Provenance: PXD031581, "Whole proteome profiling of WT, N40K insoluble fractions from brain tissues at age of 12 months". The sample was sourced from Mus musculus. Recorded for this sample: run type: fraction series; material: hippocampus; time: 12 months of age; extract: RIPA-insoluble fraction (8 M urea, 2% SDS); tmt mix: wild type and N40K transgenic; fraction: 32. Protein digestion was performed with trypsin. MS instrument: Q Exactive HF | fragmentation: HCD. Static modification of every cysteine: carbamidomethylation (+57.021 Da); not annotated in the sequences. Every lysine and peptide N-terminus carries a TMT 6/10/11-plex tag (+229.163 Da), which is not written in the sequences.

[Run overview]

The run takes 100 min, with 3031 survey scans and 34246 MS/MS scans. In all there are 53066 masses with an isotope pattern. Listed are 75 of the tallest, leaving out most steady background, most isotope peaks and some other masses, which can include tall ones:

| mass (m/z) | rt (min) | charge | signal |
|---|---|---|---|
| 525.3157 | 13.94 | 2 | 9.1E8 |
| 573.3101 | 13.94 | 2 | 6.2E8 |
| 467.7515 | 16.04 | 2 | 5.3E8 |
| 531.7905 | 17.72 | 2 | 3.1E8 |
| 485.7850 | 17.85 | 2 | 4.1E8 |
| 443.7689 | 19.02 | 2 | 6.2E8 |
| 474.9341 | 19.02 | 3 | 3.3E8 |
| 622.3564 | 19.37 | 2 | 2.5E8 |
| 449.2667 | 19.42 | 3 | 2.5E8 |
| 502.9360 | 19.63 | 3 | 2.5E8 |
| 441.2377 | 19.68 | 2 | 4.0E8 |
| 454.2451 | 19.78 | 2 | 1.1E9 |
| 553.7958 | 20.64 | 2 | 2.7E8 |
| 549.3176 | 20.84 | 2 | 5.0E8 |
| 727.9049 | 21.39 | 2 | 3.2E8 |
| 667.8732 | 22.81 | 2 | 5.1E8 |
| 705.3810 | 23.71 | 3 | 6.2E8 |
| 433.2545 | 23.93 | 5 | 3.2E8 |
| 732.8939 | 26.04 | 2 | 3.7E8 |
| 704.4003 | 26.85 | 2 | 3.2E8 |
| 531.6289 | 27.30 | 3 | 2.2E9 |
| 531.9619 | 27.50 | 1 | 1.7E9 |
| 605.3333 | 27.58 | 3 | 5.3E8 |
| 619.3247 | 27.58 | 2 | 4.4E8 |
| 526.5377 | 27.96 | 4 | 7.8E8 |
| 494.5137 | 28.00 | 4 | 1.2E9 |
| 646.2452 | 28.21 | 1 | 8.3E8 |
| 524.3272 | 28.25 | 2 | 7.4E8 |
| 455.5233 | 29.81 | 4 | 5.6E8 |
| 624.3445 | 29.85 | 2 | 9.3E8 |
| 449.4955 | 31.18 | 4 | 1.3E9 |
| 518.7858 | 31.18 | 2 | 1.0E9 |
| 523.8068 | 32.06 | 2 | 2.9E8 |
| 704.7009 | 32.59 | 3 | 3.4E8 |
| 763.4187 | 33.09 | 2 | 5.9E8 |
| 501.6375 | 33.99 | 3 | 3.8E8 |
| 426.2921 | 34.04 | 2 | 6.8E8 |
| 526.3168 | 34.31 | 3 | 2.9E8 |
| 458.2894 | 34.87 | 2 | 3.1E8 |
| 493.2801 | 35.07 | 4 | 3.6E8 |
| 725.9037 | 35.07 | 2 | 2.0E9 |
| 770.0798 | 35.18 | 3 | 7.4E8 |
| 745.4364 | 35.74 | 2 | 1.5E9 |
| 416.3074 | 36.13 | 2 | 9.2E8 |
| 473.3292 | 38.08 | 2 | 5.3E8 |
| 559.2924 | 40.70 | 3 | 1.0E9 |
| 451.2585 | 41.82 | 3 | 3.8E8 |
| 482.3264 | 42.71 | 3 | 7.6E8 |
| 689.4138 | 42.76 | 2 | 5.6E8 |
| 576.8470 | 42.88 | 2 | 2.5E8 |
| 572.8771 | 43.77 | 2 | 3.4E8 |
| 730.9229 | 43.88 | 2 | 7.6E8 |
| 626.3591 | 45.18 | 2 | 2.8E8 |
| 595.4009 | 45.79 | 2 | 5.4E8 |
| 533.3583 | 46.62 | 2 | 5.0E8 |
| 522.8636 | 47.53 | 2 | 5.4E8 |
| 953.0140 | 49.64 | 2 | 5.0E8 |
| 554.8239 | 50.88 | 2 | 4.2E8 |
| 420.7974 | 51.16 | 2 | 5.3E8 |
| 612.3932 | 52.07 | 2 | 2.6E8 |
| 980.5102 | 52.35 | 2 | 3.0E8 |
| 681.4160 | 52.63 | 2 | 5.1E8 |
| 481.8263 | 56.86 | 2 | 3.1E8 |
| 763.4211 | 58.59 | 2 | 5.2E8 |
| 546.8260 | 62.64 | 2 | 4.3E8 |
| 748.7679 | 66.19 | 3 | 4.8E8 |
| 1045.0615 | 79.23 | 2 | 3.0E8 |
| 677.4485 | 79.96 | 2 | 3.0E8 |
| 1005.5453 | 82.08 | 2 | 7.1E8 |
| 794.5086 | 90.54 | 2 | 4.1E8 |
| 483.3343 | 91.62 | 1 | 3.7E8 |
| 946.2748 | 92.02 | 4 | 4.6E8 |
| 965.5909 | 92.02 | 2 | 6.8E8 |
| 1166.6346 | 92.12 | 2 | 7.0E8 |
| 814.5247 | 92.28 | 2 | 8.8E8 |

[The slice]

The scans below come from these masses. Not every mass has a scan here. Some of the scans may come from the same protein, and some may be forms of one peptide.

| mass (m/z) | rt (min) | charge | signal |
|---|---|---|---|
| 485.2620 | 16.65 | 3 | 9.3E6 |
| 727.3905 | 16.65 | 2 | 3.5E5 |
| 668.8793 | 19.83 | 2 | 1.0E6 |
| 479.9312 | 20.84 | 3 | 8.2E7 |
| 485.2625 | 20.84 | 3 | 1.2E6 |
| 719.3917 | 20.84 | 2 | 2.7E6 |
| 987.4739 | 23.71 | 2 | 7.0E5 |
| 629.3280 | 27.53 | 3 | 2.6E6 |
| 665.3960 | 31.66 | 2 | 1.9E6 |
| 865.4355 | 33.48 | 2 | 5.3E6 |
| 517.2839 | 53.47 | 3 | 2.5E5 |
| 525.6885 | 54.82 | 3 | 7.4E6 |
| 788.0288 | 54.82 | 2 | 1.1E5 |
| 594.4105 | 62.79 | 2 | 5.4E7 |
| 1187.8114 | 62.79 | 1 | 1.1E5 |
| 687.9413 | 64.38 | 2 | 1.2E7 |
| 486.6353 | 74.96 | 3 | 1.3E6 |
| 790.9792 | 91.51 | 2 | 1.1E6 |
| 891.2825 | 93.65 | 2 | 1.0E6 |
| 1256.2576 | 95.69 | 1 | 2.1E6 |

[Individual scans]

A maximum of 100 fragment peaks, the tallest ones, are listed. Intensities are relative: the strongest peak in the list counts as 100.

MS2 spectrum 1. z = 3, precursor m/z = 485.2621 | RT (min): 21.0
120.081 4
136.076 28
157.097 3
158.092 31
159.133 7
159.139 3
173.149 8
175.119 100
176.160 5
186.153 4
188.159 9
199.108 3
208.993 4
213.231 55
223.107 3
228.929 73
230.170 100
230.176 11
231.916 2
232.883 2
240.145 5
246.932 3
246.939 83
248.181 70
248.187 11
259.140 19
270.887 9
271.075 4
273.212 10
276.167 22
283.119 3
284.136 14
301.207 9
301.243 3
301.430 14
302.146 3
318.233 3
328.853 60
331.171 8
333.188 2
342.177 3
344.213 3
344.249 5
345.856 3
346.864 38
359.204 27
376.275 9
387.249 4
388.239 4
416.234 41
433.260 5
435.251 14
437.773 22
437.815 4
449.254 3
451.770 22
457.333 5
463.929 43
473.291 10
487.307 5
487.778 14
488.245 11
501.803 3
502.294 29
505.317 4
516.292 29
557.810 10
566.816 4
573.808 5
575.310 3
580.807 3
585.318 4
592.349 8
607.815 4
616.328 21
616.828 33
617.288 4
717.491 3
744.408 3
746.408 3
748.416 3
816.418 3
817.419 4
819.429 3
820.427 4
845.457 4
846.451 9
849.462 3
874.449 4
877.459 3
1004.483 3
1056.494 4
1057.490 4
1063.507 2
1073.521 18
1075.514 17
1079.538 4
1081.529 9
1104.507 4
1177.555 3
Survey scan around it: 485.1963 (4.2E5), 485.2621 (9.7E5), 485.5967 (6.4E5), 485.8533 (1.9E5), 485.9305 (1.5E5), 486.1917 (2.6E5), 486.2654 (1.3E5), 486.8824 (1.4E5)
Labelled peaks: 175.119 (y1 +R); 276.167 (y2 +T); 301.207 (b1 +A); 416.234 (b2 +D); 387.249 (b3^2 +K); 451.770 (b4^2 +E); 516.292 (b5^2 +E); 158.092 (y1-NH3); 259.140 (y2-NH3); 359.204 (y3-CH4SO); 488.245 (y4-CH4SO); 617.288 (y5-CH4SO); 580.807 (b6-H2O^2); 273.212 (a1); 388.239 (a2); 463.929 (precursor-CH4SO^3); 230.170 (cleaved tag)
Rank 1: ADKEEM[Oxidation]TR
Match confidence: 99%
Protein: V-type proton ATPase subunit C 1 (Atp6v1c1, Q9Z1G3)

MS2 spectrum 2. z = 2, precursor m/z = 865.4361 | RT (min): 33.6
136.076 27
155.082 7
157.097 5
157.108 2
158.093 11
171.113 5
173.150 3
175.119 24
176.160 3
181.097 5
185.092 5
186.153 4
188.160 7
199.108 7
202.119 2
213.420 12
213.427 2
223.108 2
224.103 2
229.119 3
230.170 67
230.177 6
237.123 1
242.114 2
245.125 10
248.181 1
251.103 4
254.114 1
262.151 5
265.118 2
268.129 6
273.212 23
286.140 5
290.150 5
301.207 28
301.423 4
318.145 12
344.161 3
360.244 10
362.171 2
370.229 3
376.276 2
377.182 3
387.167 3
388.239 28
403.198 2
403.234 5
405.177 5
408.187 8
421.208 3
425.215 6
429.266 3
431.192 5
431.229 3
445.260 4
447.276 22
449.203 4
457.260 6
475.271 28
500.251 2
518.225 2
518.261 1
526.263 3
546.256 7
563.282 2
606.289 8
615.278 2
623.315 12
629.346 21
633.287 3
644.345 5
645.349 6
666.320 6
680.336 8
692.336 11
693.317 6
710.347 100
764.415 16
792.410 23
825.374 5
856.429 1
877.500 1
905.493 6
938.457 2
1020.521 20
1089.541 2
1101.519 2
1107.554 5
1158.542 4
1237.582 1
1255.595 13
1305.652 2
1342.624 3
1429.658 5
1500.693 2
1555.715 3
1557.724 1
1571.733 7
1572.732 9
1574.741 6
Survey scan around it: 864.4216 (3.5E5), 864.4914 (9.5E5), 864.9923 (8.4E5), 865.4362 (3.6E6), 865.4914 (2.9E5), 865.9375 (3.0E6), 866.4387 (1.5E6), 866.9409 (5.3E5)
Labelled peaks: 175.119 (y1 +R); 262.151 (y2 +S); 425.215 (y3 +Y); 526.263 (y4 +T); 623.315 (y5 +P); 710.347 (y6 +S); 825.374 (y7 +D); 938.457 (y8 +I); 1101.519 (y9 +Y); 1158.542 (y10 +G); 1255.595 (y11 +P); 1342.624 (y12 +S); 1429.658 (y13 +S); 301.207 (b1 +A); 388.239 (b2 +S); 475.271 (b3 +S); 629.346 (b5 +PG); 792.410 (b6 +Y); 905.493 (b7 +I); 1020.521 (b8 +D); 1107.554 (b9 +S); 1305.652 (b11 +PT); 157.108 (y1-H2O); 158.093 (y1-NH3); 245.125 (y2-NH3); 408.187 (y3-NH3); 606.289 (y5-NH3); 692.336 (y6-H2O); 693.317 (y6-NH3); 1237.582 (y11-H2O); 370.229 (b2-H2O); 457.260 (b3-H2O); 1089.541 (b9-H2O); 273.212 (a1); 360.244 (a2); 447.276 (a3); 764.415 (a6); 877.500 (a7); 856.429 (precursor-H2O^2); 155.082 (int PG); 157.097 (int SP-CO); 171.113 (int PT-CO); 181.097 (int PT-H2O); 185.092 (int SP); 199.108 (int PT); 223.108 (int YS-CO); 224.103 (int SPG-H2O); 229.119 (int ID); 237.123 (int TY-CO); 242.114 (int SPG); 251.103 (int YS); 265.118 (int TY); 268.129 (int SPT-H2O); 286.140 (int SPT); 318.145 (int PGY); 344.161 (int PTY-H2O); 362.171 (int PTY); 405.177 (int SPGY); 431.229 (int PGYI); 449.203 (int GYID); 546.256 (int PGYID); 633.287 (int PGYIDS); 136.076 (immonium Y); 230.170 (cleaved tag)
Rank 1: ASSPGYIDSPTYSR
Match confidence: 99%
Protein: Actin-binding LIM protein 3 (Ablim3, Q69ZX8)

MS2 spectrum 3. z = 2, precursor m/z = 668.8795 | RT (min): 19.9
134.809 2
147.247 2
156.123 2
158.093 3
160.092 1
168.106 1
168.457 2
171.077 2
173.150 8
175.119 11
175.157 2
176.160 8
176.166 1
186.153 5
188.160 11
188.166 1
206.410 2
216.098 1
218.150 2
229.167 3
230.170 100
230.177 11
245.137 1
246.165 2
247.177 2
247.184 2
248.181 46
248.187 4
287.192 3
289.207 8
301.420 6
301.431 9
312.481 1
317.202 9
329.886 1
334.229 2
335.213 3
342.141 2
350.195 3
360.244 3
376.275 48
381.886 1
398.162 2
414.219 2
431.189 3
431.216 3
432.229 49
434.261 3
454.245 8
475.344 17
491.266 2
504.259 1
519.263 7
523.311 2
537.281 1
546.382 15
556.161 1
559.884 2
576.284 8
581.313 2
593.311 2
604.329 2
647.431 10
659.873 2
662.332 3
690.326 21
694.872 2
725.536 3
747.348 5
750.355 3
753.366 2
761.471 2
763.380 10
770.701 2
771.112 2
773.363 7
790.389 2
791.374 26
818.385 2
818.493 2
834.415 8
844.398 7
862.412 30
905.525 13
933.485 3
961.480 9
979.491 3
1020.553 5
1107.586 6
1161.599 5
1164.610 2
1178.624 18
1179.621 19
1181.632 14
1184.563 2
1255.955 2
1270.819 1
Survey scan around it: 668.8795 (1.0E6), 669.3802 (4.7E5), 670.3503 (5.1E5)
Labelled peaks: 376.275 (y1 +K); 475.344 (y2 +V); 546.382 (y3 +A); 647.431 (y4 +T); 761.471 (y5 +N); 818.493 (y6 +G); 905.525 (y7 +S); 1020.553 (y8 +D); 317.202 (b1 +S); 432.229 (b2 +D); 519.263 (b3 +S); 576.284 (b4 +G); 690.326 (b5 +N); 791.374 (b6 +T); 862.412 (b7 +A); 961.480 (b8 +V); 414.219 (b2-H2O); 773.363 (b6-H2O); 844.398 (b7-H2O); 289.207 (a1); 491.266 (a3); 662.332 (a5); 763.380 (a6); 834.415 (a7); 933.485 (a8); 659.873 (precursor-H2O^2); 216.098 (int NT); 230.170 (cleaved tag)
Rank 1: SDSGNTAVK
Match confidence: 99%
Protein: Uncharacterized protein KIAA0232 (Kiaa0232, Q80U59)

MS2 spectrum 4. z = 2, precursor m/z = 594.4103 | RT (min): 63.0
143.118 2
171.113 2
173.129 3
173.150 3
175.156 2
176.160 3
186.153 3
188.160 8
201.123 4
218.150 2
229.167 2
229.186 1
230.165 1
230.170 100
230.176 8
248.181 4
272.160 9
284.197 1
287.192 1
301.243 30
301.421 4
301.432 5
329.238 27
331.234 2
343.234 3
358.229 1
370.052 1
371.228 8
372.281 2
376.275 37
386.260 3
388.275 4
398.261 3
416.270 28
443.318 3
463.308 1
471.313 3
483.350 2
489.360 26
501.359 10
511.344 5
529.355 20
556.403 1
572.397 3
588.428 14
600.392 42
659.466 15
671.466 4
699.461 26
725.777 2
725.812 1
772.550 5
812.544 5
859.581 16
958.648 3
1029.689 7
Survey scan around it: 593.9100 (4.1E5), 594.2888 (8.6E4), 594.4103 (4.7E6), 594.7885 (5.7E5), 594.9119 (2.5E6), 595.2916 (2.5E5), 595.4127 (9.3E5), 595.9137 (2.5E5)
Labelled peaks: 376.275 (y1 +K); 489.360 (y2 +I); 588.428 (y3 +V); 659.466 (y4 +A); 772.550 (y5 +I); 859.581 (y6 +S); 329.238 (b1 +V); 416.270 (b2 +S); 529.355 (b3 +I); 600.392 (b4 +A); 699.461 (b5 +V); 812.544 (b6 +I); 398.261 (b2-H2O); 511.344 (b3-H2O); 301.243 (a1); 388.275 (a2); 501.359 (a3); 572.397 (a4); 671.466 (a5); 143.118 (int AV-CO); 171.113 (int AV); 173.129 (int SI-CO); 201.123 (int SI); 272.160 (int SIA); 284.197 (int IAV); 371.228 (int SIAV); 230.170 (cleaved tag)
Rank 1: VSIAVIK
Match confidence: 99%
Protein: Dual specificity mitogen-activated protein kinase kinase 1 (Map2k1, P31938)

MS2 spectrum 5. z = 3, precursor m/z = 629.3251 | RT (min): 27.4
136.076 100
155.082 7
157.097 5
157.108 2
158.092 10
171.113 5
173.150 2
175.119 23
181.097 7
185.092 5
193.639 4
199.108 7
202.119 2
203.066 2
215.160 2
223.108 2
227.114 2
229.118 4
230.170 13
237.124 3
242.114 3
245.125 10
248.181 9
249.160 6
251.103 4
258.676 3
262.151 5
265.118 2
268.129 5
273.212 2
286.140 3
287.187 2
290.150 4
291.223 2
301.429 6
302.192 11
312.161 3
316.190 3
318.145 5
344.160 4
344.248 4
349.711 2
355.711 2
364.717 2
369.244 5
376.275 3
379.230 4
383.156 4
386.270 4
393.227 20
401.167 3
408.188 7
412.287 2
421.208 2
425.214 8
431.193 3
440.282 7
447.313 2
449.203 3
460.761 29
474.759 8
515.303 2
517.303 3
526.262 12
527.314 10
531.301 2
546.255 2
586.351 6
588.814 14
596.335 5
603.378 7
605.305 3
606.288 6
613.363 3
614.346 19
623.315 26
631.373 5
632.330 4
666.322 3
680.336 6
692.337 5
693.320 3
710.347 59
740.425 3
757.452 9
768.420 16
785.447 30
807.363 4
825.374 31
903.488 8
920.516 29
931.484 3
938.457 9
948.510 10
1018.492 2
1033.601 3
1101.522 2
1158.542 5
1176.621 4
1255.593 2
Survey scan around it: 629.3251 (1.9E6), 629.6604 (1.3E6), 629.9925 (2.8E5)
Compared with scan 2, the neutral mass is about 156.10 Da heavier. Recurring here: scan 2's y4, y5, y6, y7, y8, y9, y10 and y11. Moved by the same mass: that scan's b3 to 631.373 (b4 here), b5 to 785.447 (b6 here), b6 to 948.510 (b7 here), b8 to 1176.621 (b9 here).
Labelled peaks: 175.119 (y1 +R); 262.151 (y2 +S); 425.214 (y3 +Y); 526.262 (y4 +T); 623.315 (y5 +P); 312.161 (y5^2); 710.347 (y6 +S); 825.374 (y7 +D); 938.457 (y8 +I); 1101.522 (y9 +Y); 1158.542 (y10 +G); 1255.593 (y11 +P); 386.270 (b1 +R); 193.639 (b1^2); 631.373 (b4 +ASS); 316.190 (b4^2); 364.717 (b5^2 +P); 785.447 (b6 +G); 393.227 (b6^2); 948.510 (b7 +Y); 474.759 (b7^2); 531.301 (b8^2 +I); 1176.621 (b9 +D); 588.814 (b9^2); 632.330 (b10^2 +S); 157.108 (y1-H2O); 158.092 (y1-NH3); 245.125 (y2-NH3); 408.188 (y3-NH3); 605.305 (y5-H2O); 606.288 (y5-NH3); 692.337 (y6-H2O); 693.320 (y6-NH3); 807.363 (y7-H2O); 440.282 (b2-NH3); 527.314 (b3-NH3); 613.363 (b4-H2O); 614.346 (b4-NH3); 355.711 (b5-H2O^2); 768.420 (b6-NH3); 931.484 (b7-NH3); 603.378 (a4); 757.452 (a6); 920.516 (a7); 155.082 (int PG); 157.097 (int SP-CO); 171.113 (int PT-CO); 181.097 (int PT-H2O); 185.092 (int SP); 199.108 (int PT); 203.066 (int DS); 223.108 (int YS-CO); 229.118 (int ID); 237.124 (int TY-CO); 242.114 (int SPG); 251.103 (int YS); 265.118 (int TY); 268.129 (int SPT-H2O); 286.140 (int SPT); 318.145 (int PGY); 401.167 (int DSPT); 449.203 (int GYID); 546.255 (int PGYID); 136.076 (immonium Y); 230.170 (cleaved tag)
Rank 1: RASSPGYIDSPTYSR
Match confidence: 99%
Protein: Actin-binding LIM protein 3 (Ablim3, Q69ZX8)

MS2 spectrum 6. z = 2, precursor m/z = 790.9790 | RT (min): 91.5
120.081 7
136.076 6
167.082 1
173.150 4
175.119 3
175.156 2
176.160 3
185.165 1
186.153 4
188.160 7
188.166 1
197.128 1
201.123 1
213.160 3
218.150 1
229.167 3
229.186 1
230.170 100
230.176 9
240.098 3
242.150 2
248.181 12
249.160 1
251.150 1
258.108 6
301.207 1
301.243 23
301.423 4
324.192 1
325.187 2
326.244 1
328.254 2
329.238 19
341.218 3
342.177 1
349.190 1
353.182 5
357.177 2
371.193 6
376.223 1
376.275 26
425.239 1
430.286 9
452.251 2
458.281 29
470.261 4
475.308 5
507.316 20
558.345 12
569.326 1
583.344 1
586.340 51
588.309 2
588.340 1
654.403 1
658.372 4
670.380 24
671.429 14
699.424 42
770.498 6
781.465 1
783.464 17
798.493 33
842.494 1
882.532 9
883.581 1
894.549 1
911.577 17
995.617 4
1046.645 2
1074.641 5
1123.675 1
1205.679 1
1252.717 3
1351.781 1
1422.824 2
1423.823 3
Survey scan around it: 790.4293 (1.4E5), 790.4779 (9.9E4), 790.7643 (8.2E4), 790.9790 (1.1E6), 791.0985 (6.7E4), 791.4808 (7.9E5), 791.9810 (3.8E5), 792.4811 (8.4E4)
Labelled peaks: 376.275 (y1 +K); 507.316 (y2 +M); 670.380 (y3 +Y); 783.464 (y4 +L); 882.532 (y5 +V); 995.617 (y6 +L); 1123.675 (y7 +Q); 1252.717 (y8 +E); 329.238 (b1 +V); 458.281 (b2 +E); 586.340 (b3 +Q); 699.424 (b4 +L); 798.493 (b5 +V); 911.577 (b6 +L); 1074.641 (b7 +Y); 1205.679 (b8 +M); 781.465 (b5-NH3); 894.549 (b6-NH3); 301.243 (a1); 430.286 (a2); 558.345 (a3); 671.429 (a4); 770.498 (a5); 883.581 (a6); 1046.645 (a7); 185.165 (int LV-CO); 213.160 (int LV); 240.098 (int EQ-H2O); 242.150 (int QL); 258.108 (int EQ); 326.244 (int LVL); 341.218 (int QLV); 353.182 (int EQL-H2O); 371.193 (int EQL); 376.223 (int VLY); 470.261 (int EQLV); 136.076 (immonium Y); 230.170 (cleaved tag)
Rank 1: VEQLVLYMK
Match confidence: 99%
Protein: Serine/threonine-protein kinase ULK2 (Ulk2, Q9QY01)

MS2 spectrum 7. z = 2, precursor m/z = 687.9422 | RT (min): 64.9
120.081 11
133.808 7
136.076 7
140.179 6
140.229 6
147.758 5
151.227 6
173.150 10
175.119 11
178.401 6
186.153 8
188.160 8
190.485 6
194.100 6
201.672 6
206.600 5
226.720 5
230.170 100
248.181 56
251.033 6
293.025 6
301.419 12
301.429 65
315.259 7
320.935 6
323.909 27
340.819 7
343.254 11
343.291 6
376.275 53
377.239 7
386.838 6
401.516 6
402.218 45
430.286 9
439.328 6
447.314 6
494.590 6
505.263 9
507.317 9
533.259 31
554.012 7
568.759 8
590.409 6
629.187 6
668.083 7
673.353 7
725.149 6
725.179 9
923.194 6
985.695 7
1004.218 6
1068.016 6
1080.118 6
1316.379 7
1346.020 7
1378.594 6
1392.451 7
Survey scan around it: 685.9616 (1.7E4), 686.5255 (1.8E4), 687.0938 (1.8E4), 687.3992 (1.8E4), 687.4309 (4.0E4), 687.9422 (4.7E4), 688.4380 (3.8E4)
Labelled peaks: no assignments
Rank 1: unknown

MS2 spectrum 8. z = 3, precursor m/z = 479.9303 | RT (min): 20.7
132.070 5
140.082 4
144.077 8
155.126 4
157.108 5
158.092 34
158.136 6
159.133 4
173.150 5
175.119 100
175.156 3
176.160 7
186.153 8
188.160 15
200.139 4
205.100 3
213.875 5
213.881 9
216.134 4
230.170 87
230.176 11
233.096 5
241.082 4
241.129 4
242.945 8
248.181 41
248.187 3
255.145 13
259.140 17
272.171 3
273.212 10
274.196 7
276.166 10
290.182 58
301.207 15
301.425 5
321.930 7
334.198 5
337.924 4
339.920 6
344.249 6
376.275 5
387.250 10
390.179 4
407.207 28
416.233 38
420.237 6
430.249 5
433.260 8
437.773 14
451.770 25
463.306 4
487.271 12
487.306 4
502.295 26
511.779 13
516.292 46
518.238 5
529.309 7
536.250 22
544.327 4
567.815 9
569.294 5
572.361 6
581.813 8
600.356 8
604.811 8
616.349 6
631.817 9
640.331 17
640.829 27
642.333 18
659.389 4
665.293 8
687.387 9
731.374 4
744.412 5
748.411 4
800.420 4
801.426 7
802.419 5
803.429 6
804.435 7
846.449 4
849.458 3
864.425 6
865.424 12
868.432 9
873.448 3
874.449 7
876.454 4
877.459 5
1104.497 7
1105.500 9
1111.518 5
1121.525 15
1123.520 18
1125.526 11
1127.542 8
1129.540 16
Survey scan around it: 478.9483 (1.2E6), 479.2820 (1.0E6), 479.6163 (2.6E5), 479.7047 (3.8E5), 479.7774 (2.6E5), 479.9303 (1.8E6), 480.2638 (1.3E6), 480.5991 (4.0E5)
Relative to scan 1, the neutral mass is about 16.00 Da lighter. The peaks in common include scan 1's b1, b2, b3^2, b4^2, b5^2, y1 and y2.
Labelled peaks: 175.119 (y1 +R); 276.166 (y2 +T); 407.207 (y3 +M); 536.250 (y4 +E); 665.293 (y5 +E); 511.779 (y6^2 +K); 569.294 (y7^2 +D); 301.207 (b1 +A); 416.233 (b2 +D); 387.250 (b3^2 +K); 451.770 (b4^2 +E); 516.292 (b5^2 +E); 581.813 (b6^2 +M); 157.108 (y1-H2O); 158.092 (y1-NH3); 259.140 (y2-NH3); 390.179 (y3-NH3); 518.238 (y4-H2O); 273.212 (a1); 616.349 (int KEE); 731.374 (int DKEE); 230.170 (cleaved tag)
Rank 1: ADKEEMTR
Match confidence: 99%
Protein: V-type proton ATPase subunit C 1 (Atp6v1c1, Q9Z1G3)

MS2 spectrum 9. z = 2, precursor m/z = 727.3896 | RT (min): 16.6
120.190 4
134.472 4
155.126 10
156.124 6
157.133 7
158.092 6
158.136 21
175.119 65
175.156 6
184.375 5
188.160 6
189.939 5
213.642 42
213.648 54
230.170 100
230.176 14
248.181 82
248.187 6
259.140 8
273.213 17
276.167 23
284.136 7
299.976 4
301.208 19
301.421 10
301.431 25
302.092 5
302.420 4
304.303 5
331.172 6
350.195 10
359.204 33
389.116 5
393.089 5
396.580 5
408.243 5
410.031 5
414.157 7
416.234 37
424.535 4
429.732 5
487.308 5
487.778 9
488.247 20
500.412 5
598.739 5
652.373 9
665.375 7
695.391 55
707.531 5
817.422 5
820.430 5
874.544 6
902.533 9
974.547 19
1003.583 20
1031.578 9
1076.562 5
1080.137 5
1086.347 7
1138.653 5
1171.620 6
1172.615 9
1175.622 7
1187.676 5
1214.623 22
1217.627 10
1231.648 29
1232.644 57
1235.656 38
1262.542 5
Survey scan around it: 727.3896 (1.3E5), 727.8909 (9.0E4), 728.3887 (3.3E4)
Same neutral mass as scan 1, in a different charge state, but 4 min earlier. Recurring here: that scan's b1, b2, y1 and y2.
Labelled peaks: 175.119 (y1 +R); 276.167 (y2 +T); 301.208 (b1 +A); 416.234 (b2 +D); 902.533 (b4 +KE); 1031.578 (b5 +E); 158.092 (y1-NH3); 259.140 (y2-NH3); 359.204 (y3-CH4SO); 488.247 (y4-CH4SO); 974.547 (y6-CH4SO); 273.213 (a1); 874.544 (a4); 1003.583 (a5); 695.391 (precursor-CH4SO^2); 230.170 (cleaved tag)
Rank 1: ADKEEM[Oxidation]TR
Match confidence: 99%
Protein: V-type proton ATPase subunit C 1 (Atp6v1c1, Q9Z1G3)

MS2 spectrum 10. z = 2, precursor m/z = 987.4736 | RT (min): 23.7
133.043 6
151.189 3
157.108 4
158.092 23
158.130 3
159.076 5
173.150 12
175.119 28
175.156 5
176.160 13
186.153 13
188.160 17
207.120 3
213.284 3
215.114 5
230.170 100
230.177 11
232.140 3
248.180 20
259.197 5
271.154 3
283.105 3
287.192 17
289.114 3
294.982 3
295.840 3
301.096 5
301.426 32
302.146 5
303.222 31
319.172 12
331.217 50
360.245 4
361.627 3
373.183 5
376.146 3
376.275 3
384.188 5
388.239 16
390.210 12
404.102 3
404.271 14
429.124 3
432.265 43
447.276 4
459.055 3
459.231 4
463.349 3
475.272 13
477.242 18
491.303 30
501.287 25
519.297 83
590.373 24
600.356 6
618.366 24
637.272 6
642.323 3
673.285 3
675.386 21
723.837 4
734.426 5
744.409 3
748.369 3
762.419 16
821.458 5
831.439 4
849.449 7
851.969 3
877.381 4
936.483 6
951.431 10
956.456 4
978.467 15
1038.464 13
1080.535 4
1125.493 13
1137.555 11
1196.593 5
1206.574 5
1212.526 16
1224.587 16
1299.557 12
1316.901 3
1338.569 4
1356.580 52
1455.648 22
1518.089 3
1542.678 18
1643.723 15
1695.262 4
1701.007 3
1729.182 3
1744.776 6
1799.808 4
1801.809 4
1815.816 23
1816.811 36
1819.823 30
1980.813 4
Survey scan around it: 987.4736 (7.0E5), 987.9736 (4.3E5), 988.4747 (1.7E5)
Labelled peaks: 175.119 (y1 +R); 232.140 (y2 +G); 319.172 (y3 +S); 390.210 (y4 +A); 477.242 (y5 +S); 637.272 (y6 +C); 951.431 (y10); 1038.464 (y11 +S); 1125.493 (y12 +S); 1212.526 (y13 +S); 1299.557 (y14 +S); 1356.580 (y15 +G); 1455.648 (y16 +V); 1542.678 (y17 +S); 1643.723 (y18 +T); 331.217 (b1 +T); 432.265 (b2 +T); 519.297 (b3 +S); 618.366 (b4 +V); 675.386 (b5 +G); 762.419 (b6 +S); 849.449 (b7 +S); 936.483 (b8 +S); 1080.535 (b10 +SG); 1137.555 (b11 +G); 1224.587 (b12 +S); 157.108 (y1-H2O); 158.092 (y1-NH3); 215.114 (y2-NH3); 302.146 (y3-NH3); 373.183 (y4-NH3); 459.231 (y5-H2O); 877.381 (y9-NH3); 1338.569 (y15-H2O); 501.287 (b3-H2O); 600.356 (b4-H2O); 744.409 (b6-H2O); 831.439 (b7-H2O); 1206.574 (b12-H2O); 303.222 (a1); 404.271 (a2); 491.303 (a3); 590.373 (a4); 734.426 (a6); 821.458 (a7); 1196.593 (a12); 978.467 (precursor-H2O^2); 159.076 (int SA); 289.114 (int SSGG); 133.043 (immonium C(cam)); 230.170 (cleaved tag)
Rank 1: TTSVGSSSSGGSLCSASGR
Match confidence: 99%
Protein: Serine/threonine-protein kinase ULK2 (Ulk2, Q9QY01)

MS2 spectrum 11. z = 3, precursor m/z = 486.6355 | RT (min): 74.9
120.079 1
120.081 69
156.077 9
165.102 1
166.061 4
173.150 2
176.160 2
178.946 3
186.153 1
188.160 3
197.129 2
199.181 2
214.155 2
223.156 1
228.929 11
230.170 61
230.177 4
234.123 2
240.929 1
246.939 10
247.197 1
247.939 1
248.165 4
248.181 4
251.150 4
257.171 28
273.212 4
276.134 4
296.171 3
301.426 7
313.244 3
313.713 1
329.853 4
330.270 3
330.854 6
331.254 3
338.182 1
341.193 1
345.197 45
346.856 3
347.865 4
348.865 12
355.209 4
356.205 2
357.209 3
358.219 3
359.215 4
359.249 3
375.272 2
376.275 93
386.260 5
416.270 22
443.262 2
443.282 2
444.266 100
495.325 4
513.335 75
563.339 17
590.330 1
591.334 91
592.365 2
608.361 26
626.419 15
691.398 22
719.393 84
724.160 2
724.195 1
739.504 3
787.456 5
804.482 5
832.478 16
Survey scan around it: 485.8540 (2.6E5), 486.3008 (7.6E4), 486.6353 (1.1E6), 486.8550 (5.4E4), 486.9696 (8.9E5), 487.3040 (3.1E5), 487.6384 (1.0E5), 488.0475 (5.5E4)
Labelled peaks: 376.275 (y1 +K); 513.335 (y2 +H); 257.171 (y2^2); 626.419 (y3 +I); 313.713 (y3^2); 739.504 (y4 +L); 345.197 (b1 +D); 444.266 (b2 +V); 591.334 (b3 +F); 719.393 (b4 +Q); 832.478 (b5 +L); 359.249 (y1-NH3); 495.325 (y2-H2O); 416.270 (a2); 563.339 (a3); 691.398 (a4); 804.482 (a5); 223.156 (int IH-CO); 251.150 (int IH); 276.134 (int FQ); 120.081 (immonium F); 230.170 (cleaved tag)
Rank 1: DVFQLIHK
Match confidence: 99%
Protein: Vacuolar protein sorting-associated protein 41 homolog (Vps41, Q5KU39)

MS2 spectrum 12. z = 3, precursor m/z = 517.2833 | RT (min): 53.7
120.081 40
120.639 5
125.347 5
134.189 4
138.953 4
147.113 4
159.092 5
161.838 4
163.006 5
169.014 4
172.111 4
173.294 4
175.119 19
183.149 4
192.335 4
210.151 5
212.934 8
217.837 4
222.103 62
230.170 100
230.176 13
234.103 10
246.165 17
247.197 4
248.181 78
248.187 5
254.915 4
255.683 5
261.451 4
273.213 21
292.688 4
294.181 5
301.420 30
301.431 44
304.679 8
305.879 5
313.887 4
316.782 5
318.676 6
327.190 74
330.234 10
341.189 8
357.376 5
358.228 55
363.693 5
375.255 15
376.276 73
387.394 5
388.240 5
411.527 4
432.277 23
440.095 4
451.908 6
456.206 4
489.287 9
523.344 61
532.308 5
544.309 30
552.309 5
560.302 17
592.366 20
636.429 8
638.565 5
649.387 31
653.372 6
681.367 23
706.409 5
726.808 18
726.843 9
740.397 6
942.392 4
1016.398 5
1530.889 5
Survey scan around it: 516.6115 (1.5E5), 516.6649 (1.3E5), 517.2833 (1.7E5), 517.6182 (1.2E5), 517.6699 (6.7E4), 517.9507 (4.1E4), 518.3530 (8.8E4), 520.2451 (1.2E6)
Labelled peaks: 376.276 (y1 +K); 523.344 (y2 +F); 358.228 (b1 +Q); 544.309 (b2 +W); 681.367 (b3 +H); 341.189 (b3^2); 330.234 (a1); 653.372 (a3); 120.081 (immonium F); 159.092 (immonium W); 230.170 (cleaved tag)
Rank 1: QWHVSCFK
Match confidence: 90%
Protein: Actin-binding LIM protein 3 (Ablim3, Q69ZX8)

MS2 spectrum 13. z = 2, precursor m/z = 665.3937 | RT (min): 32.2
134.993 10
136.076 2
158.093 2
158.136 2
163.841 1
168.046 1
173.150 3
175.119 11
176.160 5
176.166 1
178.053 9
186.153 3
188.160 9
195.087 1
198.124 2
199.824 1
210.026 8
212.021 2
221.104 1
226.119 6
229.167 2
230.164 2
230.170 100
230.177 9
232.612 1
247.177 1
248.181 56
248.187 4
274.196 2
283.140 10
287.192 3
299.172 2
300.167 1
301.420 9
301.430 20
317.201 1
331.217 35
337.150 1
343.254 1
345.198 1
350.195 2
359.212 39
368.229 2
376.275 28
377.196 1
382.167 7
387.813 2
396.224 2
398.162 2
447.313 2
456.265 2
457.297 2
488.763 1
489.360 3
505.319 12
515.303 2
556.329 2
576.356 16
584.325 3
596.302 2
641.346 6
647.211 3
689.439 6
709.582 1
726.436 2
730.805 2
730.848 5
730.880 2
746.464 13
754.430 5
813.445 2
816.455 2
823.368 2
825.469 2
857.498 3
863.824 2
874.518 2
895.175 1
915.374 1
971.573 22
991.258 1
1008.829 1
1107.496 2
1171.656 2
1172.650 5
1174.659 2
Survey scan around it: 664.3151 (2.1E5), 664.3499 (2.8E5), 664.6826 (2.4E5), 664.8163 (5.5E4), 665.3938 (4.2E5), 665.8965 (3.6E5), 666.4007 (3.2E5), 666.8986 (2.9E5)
Labelled peaks: 376.275 (y1 +K); 505.319 (y2 +E); 576.356 (y3 +A); 689.439 (y4 +L); 746.464 (y5 +G); 874.518 (y6 +Q); 971.573 (y7 +P); 359.212 (b1 +E); 456.265 (b2 +P); 584.325 (b3 +Q); 641.346 (b4 +G); 754.430 (b5 +L); 825.469 (b6 +A); 857.498 (y6-NH3); 331.217 (a1); 556.329 (a3); 726.436 (a5); 283.140 (int PQG); 299.172 (int QGL); 396.224 (int PQGL); 596.302 (int PQGLAE); 230.170 (cleaved tag)
Rank 1: EPQGLAEK
Match confidence: 99%
Protein: WD repeat-containing protein 41 (Wdr41, Q3UDP0)

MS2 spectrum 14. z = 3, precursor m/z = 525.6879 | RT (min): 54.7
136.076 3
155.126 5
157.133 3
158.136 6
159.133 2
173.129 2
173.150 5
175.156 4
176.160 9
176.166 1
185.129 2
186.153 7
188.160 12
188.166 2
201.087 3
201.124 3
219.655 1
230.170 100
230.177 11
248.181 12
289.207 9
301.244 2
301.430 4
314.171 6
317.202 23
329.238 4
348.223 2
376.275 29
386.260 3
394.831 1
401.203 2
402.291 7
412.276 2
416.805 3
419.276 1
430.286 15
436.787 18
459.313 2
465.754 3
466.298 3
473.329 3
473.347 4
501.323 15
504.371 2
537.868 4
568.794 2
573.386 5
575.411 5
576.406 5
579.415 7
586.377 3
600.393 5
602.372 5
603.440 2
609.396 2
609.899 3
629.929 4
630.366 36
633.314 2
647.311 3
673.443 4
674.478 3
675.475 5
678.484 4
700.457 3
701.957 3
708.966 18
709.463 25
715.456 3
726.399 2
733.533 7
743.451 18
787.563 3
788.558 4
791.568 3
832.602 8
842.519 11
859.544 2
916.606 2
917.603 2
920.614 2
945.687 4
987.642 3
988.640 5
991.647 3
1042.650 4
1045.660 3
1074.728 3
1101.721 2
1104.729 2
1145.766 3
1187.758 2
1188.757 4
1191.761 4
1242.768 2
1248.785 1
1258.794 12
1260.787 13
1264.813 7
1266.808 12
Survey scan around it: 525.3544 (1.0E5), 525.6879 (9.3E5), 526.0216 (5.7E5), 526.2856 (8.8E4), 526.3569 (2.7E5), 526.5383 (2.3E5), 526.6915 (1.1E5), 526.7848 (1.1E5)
Labelled peaks: 376.275 (y1 +K); 733.533 (y2 +K); 832.602 (y3 +V); 416.805 (y3^2); 945.687 (y4 +I); 473.347 (y4^2); 1074.728 (y5 +E); 537.868 (y5^2); 1145.766 (y6 +A); 573.386 (y6^2); 629.929 (y7^2 +L); 317.202 (b1 +S); 430.286 (b2 +L); 501.323 (b3 +A); 630.366 (b4 +E); 743.451 (b5 +I); 842.519 (b6 +V); 600.393 (b7^2 +K); 412.276 (b2-H2O); 289.207 (a1); 402.291 (a2); 473.329 (a3); 602.372 (a4); 715.456 (a5); 314.171 (int LAE); 230.170 (cleaved tag)
Rank 1: SLAEIVKK
Match confidence: 99%
Protein: V-type proton ATPase subunit C 1 (Atp6v1c1, Q9Z1G3)

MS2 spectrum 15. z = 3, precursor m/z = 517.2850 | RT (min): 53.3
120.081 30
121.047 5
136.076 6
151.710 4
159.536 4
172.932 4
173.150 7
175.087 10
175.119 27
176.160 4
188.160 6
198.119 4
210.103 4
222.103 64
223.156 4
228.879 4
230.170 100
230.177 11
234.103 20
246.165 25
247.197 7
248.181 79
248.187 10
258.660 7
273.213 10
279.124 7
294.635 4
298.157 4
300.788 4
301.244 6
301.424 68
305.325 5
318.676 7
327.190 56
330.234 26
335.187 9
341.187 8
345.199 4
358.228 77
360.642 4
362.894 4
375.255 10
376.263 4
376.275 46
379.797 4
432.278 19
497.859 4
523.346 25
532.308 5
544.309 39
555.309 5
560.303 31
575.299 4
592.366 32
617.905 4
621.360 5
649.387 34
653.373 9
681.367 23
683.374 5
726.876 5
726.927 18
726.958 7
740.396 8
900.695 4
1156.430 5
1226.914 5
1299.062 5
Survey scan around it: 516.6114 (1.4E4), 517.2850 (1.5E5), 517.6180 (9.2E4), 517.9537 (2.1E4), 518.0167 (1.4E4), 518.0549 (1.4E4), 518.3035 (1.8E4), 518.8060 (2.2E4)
The same precursor as scan 12 and at about the same time. The peaks in common include scan 12's b1, b2, b3, b3^2, y1 and y2.
Labelled peaks: 376.275 (y1 +K); 523.346 (y2 +F); 683.374 (y3 +C); 358.228 (b1 +Q); 544.309 (b2 +W); 681.367 (b3 +H); 341.187 (b3^2); 330.234 (a1); 653.373 (a3); 120.081 (immonium F); 230.170 (cleaved tag)
Rank 1: QWHVSCFK
Match confidence: 98%
Protein: Actin-binding LIM protein 3 (Ablim3, Q69ZX8)

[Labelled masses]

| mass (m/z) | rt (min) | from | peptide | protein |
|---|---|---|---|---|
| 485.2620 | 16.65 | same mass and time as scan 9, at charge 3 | ADKEEM[Oxidation]TR | Atp6v1c1 |
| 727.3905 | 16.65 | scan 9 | ADKEEM[Oxidation]TR | Atp6v1c1 |
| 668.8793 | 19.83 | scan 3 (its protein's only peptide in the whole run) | SDSGNTAVK | Kiaa0232 (rests on one peptide) |
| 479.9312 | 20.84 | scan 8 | ADKEEMTR | Atp6v1c1 |
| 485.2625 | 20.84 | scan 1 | ADKEEM[Oxidation]TR | Atp6v1c1 |
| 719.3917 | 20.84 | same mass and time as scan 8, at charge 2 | ADKEEMTR | Atp6v1c1 |
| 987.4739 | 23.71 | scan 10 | TTSVGSSSSGGSLCSASGR | Ulk2 |
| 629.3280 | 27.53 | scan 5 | RASSPGYIDSPTYSR | Ablim3 |
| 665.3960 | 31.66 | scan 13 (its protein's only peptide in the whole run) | EPQGLAEK | Wdr41 (rests on one peptide) |
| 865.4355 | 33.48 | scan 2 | ASSPGYIDSPTYSR | Ablim3 |
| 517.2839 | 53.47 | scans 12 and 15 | QWHVSCFK | Ablim3 |
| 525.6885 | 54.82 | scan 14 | SLAEIVKK | Atp6v1c1 |
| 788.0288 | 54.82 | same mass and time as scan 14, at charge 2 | SLAEIVKK | Atp6v1c1 |
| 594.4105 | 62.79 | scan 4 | VSIAVIK | Map2k1 |
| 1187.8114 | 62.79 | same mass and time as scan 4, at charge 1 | VSIAVIK | Map2k1 |
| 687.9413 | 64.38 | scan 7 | unknown | - |
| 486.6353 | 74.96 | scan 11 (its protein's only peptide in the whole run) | DVFQLIHK | Vps41 (rests on one peptide) |
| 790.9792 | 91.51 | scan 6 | VEQLVLYMK | Ulk2 |
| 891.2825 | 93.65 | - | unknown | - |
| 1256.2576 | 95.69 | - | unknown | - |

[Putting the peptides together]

- Scans 1, 8, 9 and 14: 2 peptides of V-type proton ATPase subunit C 1 (Atp6v1c1, Q9Z1G3). These scans cover residues 165-172 and 260-267 of its 382 residues.
- Scans 2, 5, 12 and 15: 3 peptides of Actin-binding LIM protein 3 (Ablim3, Q69ZX8). These scans cover residues 170-177 and 370-384 of its 682 residues.
- Scans 6 and 10: 2 peptides of Serine/threonine-protein kinase ULK2 (Ulk2, Q9QY01). These scans cover residues 749-767 and 883-891 of its 1037 residues.